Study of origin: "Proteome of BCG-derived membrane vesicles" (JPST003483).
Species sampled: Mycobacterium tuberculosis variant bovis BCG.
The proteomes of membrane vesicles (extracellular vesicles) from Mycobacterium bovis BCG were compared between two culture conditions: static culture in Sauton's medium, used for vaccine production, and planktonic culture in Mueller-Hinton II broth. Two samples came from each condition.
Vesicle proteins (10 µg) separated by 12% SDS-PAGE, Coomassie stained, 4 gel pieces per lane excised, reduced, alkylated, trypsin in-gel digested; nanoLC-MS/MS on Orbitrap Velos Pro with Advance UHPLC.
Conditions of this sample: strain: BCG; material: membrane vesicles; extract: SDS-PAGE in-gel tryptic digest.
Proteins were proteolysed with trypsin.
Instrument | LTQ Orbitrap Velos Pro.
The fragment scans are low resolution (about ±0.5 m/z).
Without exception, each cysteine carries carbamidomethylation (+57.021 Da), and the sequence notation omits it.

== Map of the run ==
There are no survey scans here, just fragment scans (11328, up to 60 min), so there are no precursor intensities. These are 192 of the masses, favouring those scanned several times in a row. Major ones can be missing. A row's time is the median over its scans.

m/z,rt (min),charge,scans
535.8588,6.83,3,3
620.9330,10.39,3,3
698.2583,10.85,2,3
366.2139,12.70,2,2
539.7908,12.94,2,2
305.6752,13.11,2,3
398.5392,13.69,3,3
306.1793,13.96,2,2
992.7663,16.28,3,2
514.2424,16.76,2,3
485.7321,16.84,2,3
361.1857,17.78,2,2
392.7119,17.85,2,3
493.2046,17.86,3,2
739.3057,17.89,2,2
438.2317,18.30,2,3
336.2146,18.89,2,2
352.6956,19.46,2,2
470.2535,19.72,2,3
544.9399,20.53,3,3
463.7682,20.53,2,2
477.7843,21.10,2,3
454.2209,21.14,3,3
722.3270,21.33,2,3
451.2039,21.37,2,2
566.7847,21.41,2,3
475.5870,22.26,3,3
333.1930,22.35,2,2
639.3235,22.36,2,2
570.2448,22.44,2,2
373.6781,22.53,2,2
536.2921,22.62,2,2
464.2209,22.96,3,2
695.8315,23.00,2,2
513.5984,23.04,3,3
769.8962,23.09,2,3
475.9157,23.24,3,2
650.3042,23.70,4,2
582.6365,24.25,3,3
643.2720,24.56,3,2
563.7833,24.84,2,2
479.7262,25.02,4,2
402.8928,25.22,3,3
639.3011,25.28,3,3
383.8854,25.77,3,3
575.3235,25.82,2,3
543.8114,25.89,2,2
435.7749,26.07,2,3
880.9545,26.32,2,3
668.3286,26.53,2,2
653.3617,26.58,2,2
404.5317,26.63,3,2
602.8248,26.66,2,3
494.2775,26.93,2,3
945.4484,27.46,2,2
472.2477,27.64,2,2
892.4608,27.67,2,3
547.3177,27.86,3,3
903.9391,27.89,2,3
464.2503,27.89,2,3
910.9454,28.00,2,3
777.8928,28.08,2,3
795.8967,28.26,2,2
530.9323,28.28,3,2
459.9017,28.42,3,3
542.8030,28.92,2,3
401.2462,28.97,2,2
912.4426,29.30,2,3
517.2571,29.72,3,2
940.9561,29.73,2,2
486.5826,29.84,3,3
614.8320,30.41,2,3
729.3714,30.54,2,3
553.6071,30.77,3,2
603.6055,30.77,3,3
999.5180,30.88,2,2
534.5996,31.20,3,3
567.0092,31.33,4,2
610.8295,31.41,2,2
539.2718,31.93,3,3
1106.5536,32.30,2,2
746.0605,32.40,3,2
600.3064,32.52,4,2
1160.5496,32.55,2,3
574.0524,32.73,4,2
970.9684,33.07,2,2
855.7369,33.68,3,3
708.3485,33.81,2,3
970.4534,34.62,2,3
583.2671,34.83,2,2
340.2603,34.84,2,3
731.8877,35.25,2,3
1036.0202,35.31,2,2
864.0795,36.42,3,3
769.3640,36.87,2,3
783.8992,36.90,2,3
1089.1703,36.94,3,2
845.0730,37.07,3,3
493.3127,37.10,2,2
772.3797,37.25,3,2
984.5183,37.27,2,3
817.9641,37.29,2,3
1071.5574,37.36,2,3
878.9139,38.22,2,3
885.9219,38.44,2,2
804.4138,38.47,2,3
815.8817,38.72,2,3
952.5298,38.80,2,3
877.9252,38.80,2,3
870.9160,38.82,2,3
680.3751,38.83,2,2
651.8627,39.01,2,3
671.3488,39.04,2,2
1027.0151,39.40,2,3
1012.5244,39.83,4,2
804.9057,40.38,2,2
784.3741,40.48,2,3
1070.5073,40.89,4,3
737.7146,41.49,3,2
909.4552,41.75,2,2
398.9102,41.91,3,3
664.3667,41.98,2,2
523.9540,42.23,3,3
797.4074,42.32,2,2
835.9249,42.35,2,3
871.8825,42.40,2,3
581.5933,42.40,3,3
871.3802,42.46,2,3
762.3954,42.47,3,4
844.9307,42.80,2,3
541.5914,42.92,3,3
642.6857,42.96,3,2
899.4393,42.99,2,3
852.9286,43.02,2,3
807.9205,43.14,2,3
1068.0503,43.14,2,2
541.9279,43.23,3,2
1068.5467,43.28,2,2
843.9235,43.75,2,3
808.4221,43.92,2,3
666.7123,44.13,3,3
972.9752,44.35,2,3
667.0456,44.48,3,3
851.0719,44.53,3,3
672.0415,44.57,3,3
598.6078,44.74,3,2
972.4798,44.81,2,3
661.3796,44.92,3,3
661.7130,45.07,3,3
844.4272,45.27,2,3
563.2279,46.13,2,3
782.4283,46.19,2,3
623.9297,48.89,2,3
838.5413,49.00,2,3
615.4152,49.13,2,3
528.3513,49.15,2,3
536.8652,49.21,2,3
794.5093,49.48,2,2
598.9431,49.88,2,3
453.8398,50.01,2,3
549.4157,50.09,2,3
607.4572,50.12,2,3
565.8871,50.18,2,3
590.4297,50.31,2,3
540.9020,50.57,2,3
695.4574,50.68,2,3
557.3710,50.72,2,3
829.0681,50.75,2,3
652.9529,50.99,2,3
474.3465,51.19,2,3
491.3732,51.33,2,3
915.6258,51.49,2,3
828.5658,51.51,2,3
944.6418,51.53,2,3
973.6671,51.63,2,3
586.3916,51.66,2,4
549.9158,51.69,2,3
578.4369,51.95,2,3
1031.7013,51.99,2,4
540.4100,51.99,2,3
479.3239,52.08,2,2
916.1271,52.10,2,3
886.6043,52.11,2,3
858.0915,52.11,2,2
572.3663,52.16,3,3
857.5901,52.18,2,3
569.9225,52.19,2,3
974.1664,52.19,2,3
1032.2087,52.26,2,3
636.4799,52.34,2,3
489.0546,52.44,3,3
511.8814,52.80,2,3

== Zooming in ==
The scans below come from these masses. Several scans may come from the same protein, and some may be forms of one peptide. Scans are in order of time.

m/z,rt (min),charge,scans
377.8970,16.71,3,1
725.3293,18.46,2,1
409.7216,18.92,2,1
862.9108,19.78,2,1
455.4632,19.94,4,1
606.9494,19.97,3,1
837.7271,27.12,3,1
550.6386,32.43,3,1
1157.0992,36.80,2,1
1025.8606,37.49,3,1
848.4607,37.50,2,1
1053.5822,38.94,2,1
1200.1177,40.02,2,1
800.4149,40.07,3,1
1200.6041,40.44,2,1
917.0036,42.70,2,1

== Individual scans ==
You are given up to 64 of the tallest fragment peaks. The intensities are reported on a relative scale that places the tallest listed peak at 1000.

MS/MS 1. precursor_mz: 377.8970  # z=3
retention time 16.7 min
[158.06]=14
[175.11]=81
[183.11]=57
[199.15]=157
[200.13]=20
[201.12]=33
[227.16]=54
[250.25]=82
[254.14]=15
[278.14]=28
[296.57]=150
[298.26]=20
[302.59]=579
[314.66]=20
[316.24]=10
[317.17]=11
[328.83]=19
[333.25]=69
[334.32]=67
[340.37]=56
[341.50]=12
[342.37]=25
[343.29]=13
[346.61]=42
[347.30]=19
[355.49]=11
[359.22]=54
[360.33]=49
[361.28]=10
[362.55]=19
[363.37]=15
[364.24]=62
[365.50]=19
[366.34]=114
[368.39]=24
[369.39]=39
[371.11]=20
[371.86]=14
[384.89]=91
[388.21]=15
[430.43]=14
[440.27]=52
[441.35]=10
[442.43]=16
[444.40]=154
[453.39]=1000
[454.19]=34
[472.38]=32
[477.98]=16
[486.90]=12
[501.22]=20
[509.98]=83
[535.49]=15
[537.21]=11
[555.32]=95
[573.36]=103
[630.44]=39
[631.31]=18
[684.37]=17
Candidate: LIHTARPPAR
Confidence: confident
Alternatives: none
Source protein: Mycosin-5 (mycP5, O53945)
Fragment assignments: y1 175.11, y4 440.27, y7^2 384.89, y8^2 453.39, y8^3 302.59, y9^2 509.98, b2 227.16, b3 364.24, b6^2 346.61, a2 199.15, b8^3 or y8-H2O^3 296.57, y4+i 441.35

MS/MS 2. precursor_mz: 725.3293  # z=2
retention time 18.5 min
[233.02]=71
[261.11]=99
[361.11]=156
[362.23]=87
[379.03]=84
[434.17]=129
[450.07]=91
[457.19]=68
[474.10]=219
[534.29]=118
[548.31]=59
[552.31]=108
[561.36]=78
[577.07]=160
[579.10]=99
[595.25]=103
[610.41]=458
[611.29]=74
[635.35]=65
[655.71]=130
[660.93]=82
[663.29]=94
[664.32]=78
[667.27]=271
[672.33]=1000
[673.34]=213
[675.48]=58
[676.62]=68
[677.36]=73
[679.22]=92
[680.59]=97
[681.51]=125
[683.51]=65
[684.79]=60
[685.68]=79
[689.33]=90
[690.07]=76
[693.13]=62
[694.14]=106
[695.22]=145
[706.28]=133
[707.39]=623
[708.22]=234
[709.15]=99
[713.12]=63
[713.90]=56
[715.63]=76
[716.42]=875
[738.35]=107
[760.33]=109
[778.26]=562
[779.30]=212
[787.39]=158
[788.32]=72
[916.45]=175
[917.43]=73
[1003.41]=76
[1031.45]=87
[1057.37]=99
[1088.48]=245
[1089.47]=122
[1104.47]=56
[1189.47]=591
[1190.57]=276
Candidate: PYTGDEDPQTAQK
Confidence: confident
Alternatives: none
Source protein: Mycosin-5 (mycP5, O53945)
Fragment assignments: y6 672.33, y7 787.39, y8 916.45, y9 1031.45, y10 1088.48, y11 1189.47, y11^2 595.25, b2 261.11, b5 534.29, b6 663.29, b7 778.26, b9 1003.41, b10 1104.47, b7-H2O 760.33, a2 233.02, a6 635.35, parent-H2O^2 716.42, y6+i 673.34, b7+i 779.30, y7+i 788.32, y8+i 917.43, y10+i 1089.47, y11+i 1190.57

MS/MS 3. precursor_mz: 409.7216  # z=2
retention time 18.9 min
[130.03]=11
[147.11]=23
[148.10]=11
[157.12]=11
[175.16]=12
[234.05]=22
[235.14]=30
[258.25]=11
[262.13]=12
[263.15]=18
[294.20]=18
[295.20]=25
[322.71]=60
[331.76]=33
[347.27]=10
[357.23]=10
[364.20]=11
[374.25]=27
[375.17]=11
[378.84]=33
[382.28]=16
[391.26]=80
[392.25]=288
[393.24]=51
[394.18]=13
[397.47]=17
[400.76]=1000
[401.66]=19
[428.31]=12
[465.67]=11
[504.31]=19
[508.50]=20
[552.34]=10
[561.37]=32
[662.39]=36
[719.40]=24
Candidate: VGTGLSER
Confidence: confident
Alternatives: none
Source protein: Multifunctional non-homologous end joining DNA repair protein LigD (ligD, P9WNV3)
Fragment assignments: y3 391.26, y5 561.37, y6 662.39, y6^2 331.76, y7 719.40, y3-NH3 374.25, parent-H2O^2 400.76

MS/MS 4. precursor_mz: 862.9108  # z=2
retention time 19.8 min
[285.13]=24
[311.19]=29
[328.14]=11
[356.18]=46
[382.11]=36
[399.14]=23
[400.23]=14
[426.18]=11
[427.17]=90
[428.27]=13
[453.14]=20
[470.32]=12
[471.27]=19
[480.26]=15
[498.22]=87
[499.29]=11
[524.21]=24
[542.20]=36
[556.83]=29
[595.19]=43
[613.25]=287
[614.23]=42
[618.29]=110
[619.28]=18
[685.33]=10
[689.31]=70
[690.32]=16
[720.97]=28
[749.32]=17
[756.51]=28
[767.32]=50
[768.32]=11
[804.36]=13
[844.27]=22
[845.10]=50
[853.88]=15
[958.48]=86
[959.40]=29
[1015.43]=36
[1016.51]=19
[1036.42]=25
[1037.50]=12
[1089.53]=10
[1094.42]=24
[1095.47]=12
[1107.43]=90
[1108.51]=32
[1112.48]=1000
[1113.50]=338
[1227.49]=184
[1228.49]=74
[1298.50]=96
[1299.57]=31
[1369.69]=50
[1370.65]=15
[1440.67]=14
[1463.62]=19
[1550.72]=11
Candidate: AAAAAAADPGPGDAPTSASR
Confidence: confident
Alternatives: none
Source protein: a variant or close relative of Bifunctional NAD(P)H-hydrate repair enzyme Nnr (nnr, P9WF11)
Fragment assignments: y6 618.29, y7 689.31, y8 804.36, y10 958.48, y11 1015.43, y12 1112.48, y12^2 556.83, y13 1227.49, y14 1298.50, y15 1369.69, y16^2 720.97, y17^2 756.51, b4 285.13, b5 356.18, b6 427.17, b7 498.22, b8 613.25, b10 767.32, b13 1036.42, b14 1107.43, b18 1463.62, y9-NH3 844.27, y12-H2O 1094.42, b8-H2O 595.19, b10-H2O 749.32, a6 399.14, b6+i 428.27, b7+i 499.29, y6+i 619.28, y7+i 690.32, b10+i 768.32, y10+i 959.40, y11+i 1016.51, b13+i 1037.50, b14+i 1108.51, y12+i 1113.50, y13+i 1228.49, y14+i 1299.57, y15+i 1370.65

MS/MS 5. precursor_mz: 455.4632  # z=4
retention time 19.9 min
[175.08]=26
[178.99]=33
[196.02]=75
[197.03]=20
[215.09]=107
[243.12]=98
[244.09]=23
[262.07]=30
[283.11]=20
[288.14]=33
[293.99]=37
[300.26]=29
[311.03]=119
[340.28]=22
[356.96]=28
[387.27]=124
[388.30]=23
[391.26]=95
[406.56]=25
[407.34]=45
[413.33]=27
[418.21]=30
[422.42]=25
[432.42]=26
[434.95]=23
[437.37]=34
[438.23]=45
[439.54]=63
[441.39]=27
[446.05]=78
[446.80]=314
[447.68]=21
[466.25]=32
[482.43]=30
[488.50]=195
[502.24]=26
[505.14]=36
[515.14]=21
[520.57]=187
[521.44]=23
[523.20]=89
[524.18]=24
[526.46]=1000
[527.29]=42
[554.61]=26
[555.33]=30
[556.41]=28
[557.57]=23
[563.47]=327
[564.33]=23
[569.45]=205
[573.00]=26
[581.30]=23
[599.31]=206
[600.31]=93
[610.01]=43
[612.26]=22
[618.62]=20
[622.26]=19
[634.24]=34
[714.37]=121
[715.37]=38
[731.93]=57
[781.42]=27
Candidate: LENPEQHKDFDTAM(ox)K
Confidence: confident
Alternatives: none
Source protein: Cell division protein FtsX (ftsX, P9WG19)
Fragment assignments: y4 466.25, y5 581.30, y13^3 526.46, y14^3 569.45, b2 243.12, a2 215.09, y12^3 or b8^2 488.50, y13-H2O^3 or y13-NH3^3 520.57

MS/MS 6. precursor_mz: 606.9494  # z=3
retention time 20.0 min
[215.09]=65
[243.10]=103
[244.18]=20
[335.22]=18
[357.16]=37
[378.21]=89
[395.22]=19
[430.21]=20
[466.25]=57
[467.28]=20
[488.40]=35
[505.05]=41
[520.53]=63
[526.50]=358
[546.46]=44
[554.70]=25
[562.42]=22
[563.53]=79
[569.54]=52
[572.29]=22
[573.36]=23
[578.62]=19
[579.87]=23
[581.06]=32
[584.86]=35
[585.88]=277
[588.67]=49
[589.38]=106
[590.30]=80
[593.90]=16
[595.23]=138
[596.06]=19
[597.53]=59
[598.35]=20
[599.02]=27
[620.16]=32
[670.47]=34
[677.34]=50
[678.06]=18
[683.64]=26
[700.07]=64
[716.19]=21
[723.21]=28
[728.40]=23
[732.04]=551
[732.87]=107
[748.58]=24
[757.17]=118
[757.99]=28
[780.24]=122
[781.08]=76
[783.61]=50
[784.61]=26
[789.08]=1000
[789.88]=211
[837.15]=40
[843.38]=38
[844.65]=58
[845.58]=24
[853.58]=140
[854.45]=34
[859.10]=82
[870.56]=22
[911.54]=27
Same neutral mass as scan 5, in a different charge state and at about the same time. Recurring here: scan 5's b2, y4 and y13^3.
Candidate: LENPEQHKDFDTAM(ox)K
Confidence: confident
Alternatives: none
Source protein: Cell division protein FtsX (ftsX, P9WG19)
Fragment assignments: y4 466.25, y6 728.40, y7 843.38, y12^2 732.04, y13^2 789.08, y13^3 526.50, y14^2 853.58, b2 243.10, b3 357.16, b11^2 677.34, y13-H2O^2 or y13-NH3^2 780.24, y4+i 467.28

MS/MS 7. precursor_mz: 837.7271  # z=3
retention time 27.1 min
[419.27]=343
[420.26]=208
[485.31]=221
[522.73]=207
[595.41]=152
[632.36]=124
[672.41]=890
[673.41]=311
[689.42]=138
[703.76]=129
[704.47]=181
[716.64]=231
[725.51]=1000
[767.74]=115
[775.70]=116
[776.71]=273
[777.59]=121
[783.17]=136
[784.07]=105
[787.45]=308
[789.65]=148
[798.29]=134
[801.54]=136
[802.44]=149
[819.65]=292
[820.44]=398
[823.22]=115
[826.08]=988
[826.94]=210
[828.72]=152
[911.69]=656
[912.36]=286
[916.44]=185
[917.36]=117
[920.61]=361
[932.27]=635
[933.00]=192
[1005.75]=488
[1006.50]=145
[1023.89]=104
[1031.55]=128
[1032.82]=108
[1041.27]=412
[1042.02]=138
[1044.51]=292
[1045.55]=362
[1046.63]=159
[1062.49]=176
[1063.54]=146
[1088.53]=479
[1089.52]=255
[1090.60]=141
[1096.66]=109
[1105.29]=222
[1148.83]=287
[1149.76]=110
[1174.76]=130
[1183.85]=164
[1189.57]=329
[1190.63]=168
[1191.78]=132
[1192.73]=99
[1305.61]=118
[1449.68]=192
Against scan 2, this peptide measures about 1061.52 Da heavier. The peaks in common include scan 2's y6, y7, y8, y9, y10, y11 and y11^2.
Candidate: QSSQAFGLKDPYTGDEDPQTAQK
Confidence: confident
Alternatives: none
Source protein: Mycosin-5 (mycP5, O53945)
Fragment assignments: y6 672.41, y7 787.45, y8 916.44, y9 1031.55, y10 1088.53, y11 1189.57, y11^2 595.41, y13 1449.68, y13^2 725.51, y14^2 783.17, y17^2 932.27, y18^2 1005.75, y19^2 1041.27, y20^2 1105.29, y21^2 1148.83, b10 1062.49, b15^2 798.29, b17^2 920.61, b8-NH3 802.44, b10-H2O 1044.51, b10-NH3 1045.55, b17-H2O^2 911.69, y6+i 673.41, y8+i 917.36, b10-NH3+i 1046.63, b10+i 1063.54, y10+i 1089.52, y11+i 1190.63

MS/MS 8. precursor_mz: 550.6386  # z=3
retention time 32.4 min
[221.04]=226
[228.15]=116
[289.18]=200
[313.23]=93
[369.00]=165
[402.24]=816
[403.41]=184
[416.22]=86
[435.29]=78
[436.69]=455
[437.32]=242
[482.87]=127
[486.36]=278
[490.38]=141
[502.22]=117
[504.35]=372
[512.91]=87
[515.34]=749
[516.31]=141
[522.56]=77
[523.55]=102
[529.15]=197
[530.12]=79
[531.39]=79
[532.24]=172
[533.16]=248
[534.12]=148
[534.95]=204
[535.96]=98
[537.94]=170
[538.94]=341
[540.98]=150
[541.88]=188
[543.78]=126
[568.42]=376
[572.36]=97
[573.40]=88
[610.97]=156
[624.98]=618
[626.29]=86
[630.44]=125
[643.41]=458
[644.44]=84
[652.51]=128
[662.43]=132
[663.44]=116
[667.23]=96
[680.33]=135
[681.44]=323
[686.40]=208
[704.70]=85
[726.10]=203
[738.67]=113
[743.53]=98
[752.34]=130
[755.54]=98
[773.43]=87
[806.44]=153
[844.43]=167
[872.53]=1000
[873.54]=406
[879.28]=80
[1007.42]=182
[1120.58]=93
Candidate: AKFPELSAYQIINR
Confidence: confident
Alternatives: none
Source protein: Mycosin-5 (mycP5, O53945)
Fragment assignments: y2 289.18, y3 402.24, y4 515.34, y5 643.41, y6 806.44, y8^2 482.87, y11^2 652.51, y12^2 726.10, b6 686.40, b7 773.43, b8 844.43, b9^2 504.35, b10^2 568.42, b11^2 624.98, b12^2 681.44, b13^2 738.67, y3+i 403.41, y4+i 516.31, y5+i 644.44

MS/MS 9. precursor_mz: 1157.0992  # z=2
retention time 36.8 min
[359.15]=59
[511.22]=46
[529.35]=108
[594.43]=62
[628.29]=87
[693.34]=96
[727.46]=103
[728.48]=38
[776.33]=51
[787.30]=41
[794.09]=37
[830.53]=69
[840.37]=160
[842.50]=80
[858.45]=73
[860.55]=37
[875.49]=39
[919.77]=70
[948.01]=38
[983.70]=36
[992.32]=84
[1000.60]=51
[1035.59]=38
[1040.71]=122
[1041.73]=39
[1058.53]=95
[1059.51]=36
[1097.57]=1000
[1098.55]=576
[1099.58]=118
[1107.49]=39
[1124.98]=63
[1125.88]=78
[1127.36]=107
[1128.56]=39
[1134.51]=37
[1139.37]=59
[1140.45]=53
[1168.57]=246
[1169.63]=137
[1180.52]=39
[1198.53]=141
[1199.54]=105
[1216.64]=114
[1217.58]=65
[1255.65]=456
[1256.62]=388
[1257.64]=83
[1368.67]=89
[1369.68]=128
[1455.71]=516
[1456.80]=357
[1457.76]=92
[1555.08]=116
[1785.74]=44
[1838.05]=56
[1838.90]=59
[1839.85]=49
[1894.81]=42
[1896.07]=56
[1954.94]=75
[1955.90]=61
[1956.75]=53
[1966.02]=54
Candidate: M(ox)SIAGPWVSISAPGTDVVGLSPR
Confidence: confident
Alternatives: none
Source protein: Mycosin-5 (mycP5, O53945)
Fragment assignments: y3 359.15, y5 529.35, y6 628.29, y7 727.46, y8 842.50, y10 1000.60, y11 1097.57, y12 1168.57, y13 1255.65, y14 1368.67, y15 1455.71, y16 1555.08, y18 1838.05, y18^2 919.77, y19 1894.81, y19^2 948.01, y20 1966.02, b8 858.45, b10 1058.53, b12 1216.64, b20 1954.94, y5-H2O 511.22, b8-H2O 840.37, b11-H2O 1127.36, b12-H2O 1198.53, a8 830.53, b10+i 1059.51, y11+i 1098.55, y12+i 1169.63, b12-H2O+i 1199.54, b12+i 1217.58, y13+i 1256.62, y15+i 1456.80, y18+i 1838.90, b20+i 1955.90

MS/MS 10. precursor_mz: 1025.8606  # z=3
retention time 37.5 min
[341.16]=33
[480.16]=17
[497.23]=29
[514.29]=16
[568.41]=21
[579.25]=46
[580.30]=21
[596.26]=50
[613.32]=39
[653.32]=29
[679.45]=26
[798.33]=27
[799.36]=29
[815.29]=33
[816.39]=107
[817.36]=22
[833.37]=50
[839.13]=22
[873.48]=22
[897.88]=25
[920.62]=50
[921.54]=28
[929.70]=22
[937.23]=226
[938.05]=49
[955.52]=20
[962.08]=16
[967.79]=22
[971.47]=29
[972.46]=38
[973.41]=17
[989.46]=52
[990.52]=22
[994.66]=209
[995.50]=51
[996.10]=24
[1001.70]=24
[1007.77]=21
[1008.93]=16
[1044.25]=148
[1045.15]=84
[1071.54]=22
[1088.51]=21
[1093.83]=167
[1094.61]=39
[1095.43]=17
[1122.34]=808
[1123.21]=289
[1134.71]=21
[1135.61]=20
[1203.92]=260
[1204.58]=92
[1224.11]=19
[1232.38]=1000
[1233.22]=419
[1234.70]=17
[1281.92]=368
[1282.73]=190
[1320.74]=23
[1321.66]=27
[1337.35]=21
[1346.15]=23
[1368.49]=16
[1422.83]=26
Candidate: GVDNQVGYGVVDPVAALTWDVPKGPAEPPK
Confidence: probable
Alternatives: none
Source protein: Mycosin-5 (mycP5, O53945)
Fragment assignments: y3 341.16, y9 920.62, y11 1134.71, y12 1320.74, y16^2 839.13, y18^2 937.23, y19^2 994.66, y20^2 1044.25, y21^2 1093.83, y22^2 1122.34, y23^2 1203.92, y24^2 1232.38, y25^2 1281.92, b5 514.29, b6 613.32, b8 833.37, b10 989.46, b11 1088.51, b5-NH3 497.23, b6-NH3 596.26, b7-NH3 653.32, b8-H2O 815.29, b8-NH3 816.39, b9-NH3 873.48, b10-NH3 972.46, b11-NH3 1071.54, b8-NH3+i 817.36, y9+i 921.54, b10-NH3+i 973.41, b10+i 990.52

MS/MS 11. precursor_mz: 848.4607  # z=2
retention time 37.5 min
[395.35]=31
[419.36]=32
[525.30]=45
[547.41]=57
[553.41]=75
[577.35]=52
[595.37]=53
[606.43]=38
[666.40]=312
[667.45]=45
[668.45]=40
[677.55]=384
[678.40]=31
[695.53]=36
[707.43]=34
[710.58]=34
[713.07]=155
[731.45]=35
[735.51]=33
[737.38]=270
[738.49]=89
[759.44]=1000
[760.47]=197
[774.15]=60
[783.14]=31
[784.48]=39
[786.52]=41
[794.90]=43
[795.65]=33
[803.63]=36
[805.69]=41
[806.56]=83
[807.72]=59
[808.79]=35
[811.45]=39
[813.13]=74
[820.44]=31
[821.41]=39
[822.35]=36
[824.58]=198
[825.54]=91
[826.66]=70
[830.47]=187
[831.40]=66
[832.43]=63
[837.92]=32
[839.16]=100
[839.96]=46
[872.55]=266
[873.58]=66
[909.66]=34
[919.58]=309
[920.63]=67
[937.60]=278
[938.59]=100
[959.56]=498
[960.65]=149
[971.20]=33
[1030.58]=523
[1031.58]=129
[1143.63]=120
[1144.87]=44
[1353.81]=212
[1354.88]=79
Candidate: AAEAPLLASLPDGALMR
Confidence: confident
Alternatives: none
Source protein: Bifunctional NAD(P)H-hydrate repair enzyme Nnr (nnr, P9WF11)
Fragment assignments: y3 419.36, y5 547.41, y7 759.44, y8 872.55, y9 959.56, y10 1030.58, y11 1143.63, y13 1353.81, y13^2 677.55, y14^2 713.07, y16^2 813.13, b6 553.41, b7 666.40, b8 737.38, b9 824.58, b10 937.60, b9-H2O 806.56, b10-H2O 919.58, a6 525.30, b7+i 667.45, b8+i 738.49, y7+i 760.47, b9+i 825.54, y8+i 873.58, b10-H2O+i 920.63, b10+i 938.59, y9+i 960.65, y10+i 1031.58, y13+i 1354.88

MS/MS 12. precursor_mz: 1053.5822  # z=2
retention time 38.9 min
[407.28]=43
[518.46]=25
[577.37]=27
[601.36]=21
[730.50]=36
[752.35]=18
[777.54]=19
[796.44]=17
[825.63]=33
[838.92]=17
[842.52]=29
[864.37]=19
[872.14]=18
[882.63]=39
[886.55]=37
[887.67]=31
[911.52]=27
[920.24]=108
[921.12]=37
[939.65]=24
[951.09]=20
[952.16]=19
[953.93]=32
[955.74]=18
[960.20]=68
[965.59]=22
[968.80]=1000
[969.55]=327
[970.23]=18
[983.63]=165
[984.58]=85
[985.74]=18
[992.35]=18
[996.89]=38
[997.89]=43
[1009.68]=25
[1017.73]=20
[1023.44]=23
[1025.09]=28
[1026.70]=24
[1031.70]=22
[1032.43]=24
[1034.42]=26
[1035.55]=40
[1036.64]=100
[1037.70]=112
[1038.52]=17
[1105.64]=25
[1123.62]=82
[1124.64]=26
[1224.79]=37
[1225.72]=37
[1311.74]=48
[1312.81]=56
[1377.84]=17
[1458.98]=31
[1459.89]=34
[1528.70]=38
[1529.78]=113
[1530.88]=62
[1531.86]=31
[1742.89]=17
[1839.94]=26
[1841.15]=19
Candidate: LGPPPDAFSGIAPGVEIISIR
Confidence: confident
Alternatives: none
Source protein: Mycosin-5 (mycP5, O53945)
Fragment assignments: y5 601.36, y6 730.50, y8 886.55, y9 983.63, y12 1224.79, y13 1311.74, y14 1458.98, y15 1529.78, y18^2 920.24, y19^2 968.80, b6 577.37, b9 882.63, b10 939.65, b12 1123.62, y9-H2O 965.59, y10-H2O 1036.64, y10-NH3 1037.70, b11-NH3 1035.55, b12-H2O 1105.64, y9+i 984.58, y10-NH3+i 1038.52, b12+i 1124.64, y14+i 1459.89, y15+i 1530.88

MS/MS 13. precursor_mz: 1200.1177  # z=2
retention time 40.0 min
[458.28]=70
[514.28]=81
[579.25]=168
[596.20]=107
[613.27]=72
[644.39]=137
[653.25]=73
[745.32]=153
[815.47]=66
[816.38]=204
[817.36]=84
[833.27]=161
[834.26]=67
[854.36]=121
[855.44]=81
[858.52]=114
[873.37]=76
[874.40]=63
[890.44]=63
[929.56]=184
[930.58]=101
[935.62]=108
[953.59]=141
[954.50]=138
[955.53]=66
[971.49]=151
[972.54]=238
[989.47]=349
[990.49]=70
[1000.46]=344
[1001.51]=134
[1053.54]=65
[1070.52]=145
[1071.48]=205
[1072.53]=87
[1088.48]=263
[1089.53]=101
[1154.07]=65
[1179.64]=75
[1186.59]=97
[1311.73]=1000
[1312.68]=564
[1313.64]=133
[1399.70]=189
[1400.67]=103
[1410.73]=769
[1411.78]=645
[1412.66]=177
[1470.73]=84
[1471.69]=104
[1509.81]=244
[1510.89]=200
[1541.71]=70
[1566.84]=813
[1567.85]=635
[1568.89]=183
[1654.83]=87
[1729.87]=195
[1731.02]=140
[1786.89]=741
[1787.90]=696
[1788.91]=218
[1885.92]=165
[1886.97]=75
Relative to scan 10, the neutral mass is about 676.34 Da lighter. Shared peaks include scan 10's b5, b6, b8, b10 and b11. Shifted by that mass: that scan's y11 to 458.28 (y4 here), y12 to 644.39 (y5 here).
Candidate: GVDNQVGYGVVDPVAALTWDVPK
Confidence: confident
Alternatives: none
Source protein: Mycosin-5 (mycP5, O53945)
Fragment assignments: y4 458.28, y5 644.39, y6 745.32, y7 858.52, y8 929.56, y9 1000.46, y12 1311.73, y13 1410.73, y14 1509.81, y15 1566.84, y16 1729.87, y17 1786.89, y18 1885.92, b5 514.28, b6 613.27, b8 833.27, b9 890.44, b10 989.47, b11 1088.48, b14 1399.70, b15 1470.73, b16 1541.71, b17 1654.83, y11-NH3 1179.64, b6-NH3 596.20, b7-NH3 653.25, b8-H2O 815.47, b8-NH3 816.38, b9-NH3 873.37, b10-H2O 971.49, b10-NH3 972.54, b11-H2O 1070.52, b11-NH3 1071.48, b12-NH3 1186.59, b8-NH3+i 817.36, b8+i 834.26, y8+i 930.58, b10+i 990.49, y9+i 1001.51, b11-NH3+i 1072.53, b11+i 1089.53, y12+i 1312.68, b14+i 1400.67, y13+i 1411.78, y14+i 1510.89, y15+i 1567.85, y16+i 1731.02, y17+i 1787.90, y18+i 1886.97

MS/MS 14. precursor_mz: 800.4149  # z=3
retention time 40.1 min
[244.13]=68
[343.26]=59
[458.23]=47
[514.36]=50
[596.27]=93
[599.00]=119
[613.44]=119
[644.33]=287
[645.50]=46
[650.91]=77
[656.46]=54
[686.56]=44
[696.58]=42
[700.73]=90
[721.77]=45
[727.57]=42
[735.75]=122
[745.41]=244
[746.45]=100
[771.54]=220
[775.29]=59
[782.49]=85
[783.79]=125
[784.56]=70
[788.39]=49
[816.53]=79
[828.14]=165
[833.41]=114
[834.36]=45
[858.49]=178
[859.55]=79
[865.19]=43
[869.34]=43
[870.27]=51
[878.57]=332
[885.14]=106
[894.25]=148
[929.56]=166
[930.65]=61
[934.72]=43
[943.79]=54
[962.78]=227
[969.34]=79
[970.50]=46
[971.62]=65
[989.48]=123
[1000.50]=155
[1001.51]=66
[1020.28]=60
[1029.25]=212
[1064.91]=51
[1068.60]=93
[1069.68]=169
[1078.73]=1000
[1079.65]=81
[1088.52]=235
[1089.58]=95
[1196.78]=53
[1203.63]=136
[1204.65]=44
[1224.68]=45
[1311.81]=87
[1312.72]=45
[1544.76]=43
Same neutral mass as scan 13, at another charge and at about the same time. The peaks in common include scan 13's b11, y4, y5, y6, y7, y8, y9 and y12.
Candidate: GVDNQVGYGVVDPVAALTWDVPK
Confidence: confident
Alternatives: none
Source protein: Mycosin-5 (mycP5, O53945)
Fragment assignments: y3 343.26, y4 458.23, y5 644.33, y6 745.41, y7 858.49, y8 929.56, y9 1000.50, y11 1196.78, y11^2 599.00, y12 1311.81, y12^2 656.46, y15^2 783.79, y17^2 894.25, y18^2 943.79, b5 514.36, b6 613.44, b8 833.41, b10 989.48, b11 1088.52, b12 1203.63, b13^2 650.91, b14^2 700.73, b15^2 735.75, b16^2 771.54, b17^2 828.14, b18^2 878.57, b20^2 1029.25, b21^2 1078.73, y17-H2O^2 885.14, b6-NH3 596.27, b19-H2O^2 962.78, b21-H2O^2 1069.68, y5+i 645.50, y6+i 746.45, b8+i 834.36, y7+i 859.55, y8+i 930.65, y9+i 1001.51, b11+i 1089.58, b12+i 1204.65, y12+i 1312.72

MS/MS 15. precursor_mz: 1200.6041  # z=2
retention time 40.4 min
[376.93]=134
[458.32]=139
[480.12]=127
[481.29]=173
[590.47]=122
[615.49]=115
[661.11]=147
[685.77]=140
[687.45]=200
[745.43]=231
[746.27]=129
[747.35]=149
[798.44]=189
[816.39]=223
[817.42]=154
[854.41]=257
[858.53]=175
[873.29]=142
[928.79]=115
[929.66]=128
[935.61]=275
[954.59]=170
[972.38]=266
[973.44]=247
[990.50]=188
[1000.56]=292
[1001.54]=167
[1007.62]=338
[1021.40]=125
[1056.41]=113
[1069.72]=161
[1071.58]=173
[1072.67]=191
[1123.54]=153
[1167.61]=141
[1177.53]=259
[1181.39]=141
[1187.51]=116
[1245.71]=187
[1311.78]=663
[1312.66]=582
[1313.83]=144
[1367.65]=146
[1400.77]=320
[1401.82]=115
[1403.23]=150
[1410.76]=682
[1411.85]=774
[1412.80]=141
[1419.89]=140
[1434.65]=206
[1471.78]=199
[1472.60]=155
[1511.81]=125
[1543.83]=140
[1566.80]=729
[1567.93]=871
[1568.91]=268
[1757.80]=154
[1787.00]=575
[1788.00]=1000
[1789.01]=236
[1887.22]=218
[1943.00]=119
Relative to scan 14, the neutral mass is about 0.97 Da heavier. Shared peaks include that scan's y4, y6, y7, y8, y9 and y12.
Candidate: GVDN(deam)QVGYGVVDPVAALTWDVPK
Confidence: likely
Alternatives: GVDNQ(deam)VGYGVVDPVAALTWDVPK [unlikely]
These differ only in where the modification sits.
Source protein: Mycosin-5 (mycP5, O53945), if the peptide is right
Fragment assignments under the best match: y4 458.32, y6 745.43, y7 858.53, y8 929.66, y9 1000.56, y12 1311.78, y13 1410.76, y15 1566.80, y17 1787.00, y19^2 1007.62, b10 990.50, b14 1400.77, b15 1471.78, b19 1943.00, b8-H2O 816.39, b11-H2O 1071.58, b12-NH3 1187.51, y6+i 746.27, y9+i 1001.54, y12+i 1312.66, b14+i 1401.82, b15+i 1472.60, y15+i 1567.93

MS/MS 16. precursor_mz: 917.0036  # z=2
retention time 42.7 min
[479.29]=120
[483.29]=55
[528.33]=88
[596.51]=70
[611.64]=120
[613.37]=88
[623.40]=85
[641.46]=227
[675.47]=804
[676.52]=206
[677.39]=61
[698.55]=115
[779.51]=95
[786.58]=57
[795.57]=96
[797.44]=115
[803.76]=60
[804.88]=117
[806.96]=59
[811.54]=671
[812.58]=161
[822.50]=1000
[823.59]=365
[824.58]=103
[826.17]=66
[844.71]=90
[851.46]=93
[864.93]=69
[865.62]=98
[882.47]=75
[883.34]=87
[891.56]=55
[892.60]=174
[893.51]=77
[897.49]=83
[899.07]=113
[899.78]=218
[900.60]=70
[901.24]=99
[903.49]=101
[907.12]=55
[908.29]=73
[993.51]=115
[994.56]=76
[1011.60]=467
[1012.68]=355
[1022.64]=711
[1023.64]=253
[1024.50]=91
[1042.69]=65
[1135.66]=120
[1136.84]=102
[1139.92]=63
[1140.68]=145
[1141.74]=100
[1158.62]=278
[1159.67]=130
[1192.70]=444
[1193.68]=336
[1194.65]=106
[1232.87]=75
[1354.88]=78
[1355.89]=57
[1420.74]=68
Candidate: DLLADIGLVTFPVTSGSK
Confidence: probable
Alternatives: none
Source protein: Multifunctional non-homologous end joining DNA repair protein LigD (ligD, P9WNV3)
Fragment assignments: y5 479.29, y7 675.47, y8 822.50, y10 1022.64, y11 1135.66, y12 1192.70, y14 1420.74, b5 528.33, b6 641.46, b7 698.55, b8 811.54, b10 1011.60, b11 1158.62, b13 1354.88, b6-H2O 623.40, b9-H2O 892.60, b11-H2O 1140.68, a6 613.37, parent-H2O^2 908.29, y7+i 676.52, b8+i 812.58, y8+i 823.59, b9-H2O+i 893.51, b10+i 1012.68, y10+i 1023.64, y11+i 1136.84, b11-H2O+i 1141.74, b11+i 1159.67, y12+i 1193.68, b13+i 1355.89

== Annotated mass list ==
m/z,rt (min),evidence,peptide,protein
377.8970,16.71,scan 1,LIHTARPPAR,mycP5
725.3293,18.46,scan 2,PYTGDEDPQTAQK,mycP5
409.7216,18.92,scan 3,VGTGLSER,ligD
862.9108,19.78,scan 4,AAAAAAADPGPGDAPTSASR,a variant or close relative of nnr
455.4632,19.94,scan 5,LENPEQHKDFDTAM(ox)K,ftsX
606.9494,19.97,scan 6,LENPEQHKDFDTAM(ox)K,ftsX
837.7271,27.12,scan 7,QSSQAFGLKDPYTGDEDPQTAQK,mycP5
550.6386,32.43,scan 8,AKFPELSAYQIINR,mycP5
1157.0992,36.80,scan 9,M(ox)SIAGPWVSISAPGTDVVGLSPR,mycP5
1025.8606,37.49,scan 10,GVDNQVGYGVVDPVAALTWDVPKGPAEPPK,mycP5
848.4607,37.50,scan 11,AAEAPLLASLPDGALMR,nnr
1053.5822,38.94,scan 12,LGPPPDAFSGIAPGVEIISIR,mycP5
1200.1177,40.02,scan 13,GVDNQVGYGVVDPVAALTWDVPK,mycP5
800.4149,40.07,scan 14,GVDNQVGYGVVDPVAALTWDVPK,mycP5
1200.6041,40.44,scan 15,GVDN(deam)QVGYGVVDPVAALTWDVPK (uncertain),"mycP5, if the peptide is right"
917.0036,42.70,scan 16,DLLADIGLVTFPVTSGSK,ligD

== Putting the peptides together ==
- Scans 1, 2, 7, 8, 9, 10, 12, 13 and 14: 8 peptides of Mycosin-5 (mycP5, O53945). These scans cover residues 262-305, 422-444 and 481-534 of its 585 residues. Scan 15 may belong here too.
- Scans 3 and 16: 2 peptides of Multifunctional non-homologous end joining DNA repair protein LigD (ligD, P9WNV3). These scans cover residues 158-175 and 679-686 of its 759 residues.
- Scans 4 and 11: 2 peptides of Bifunctional NAD(P)H-hydrate repair enzyme Nnr (nnr, P9WF11) or of its close relatives.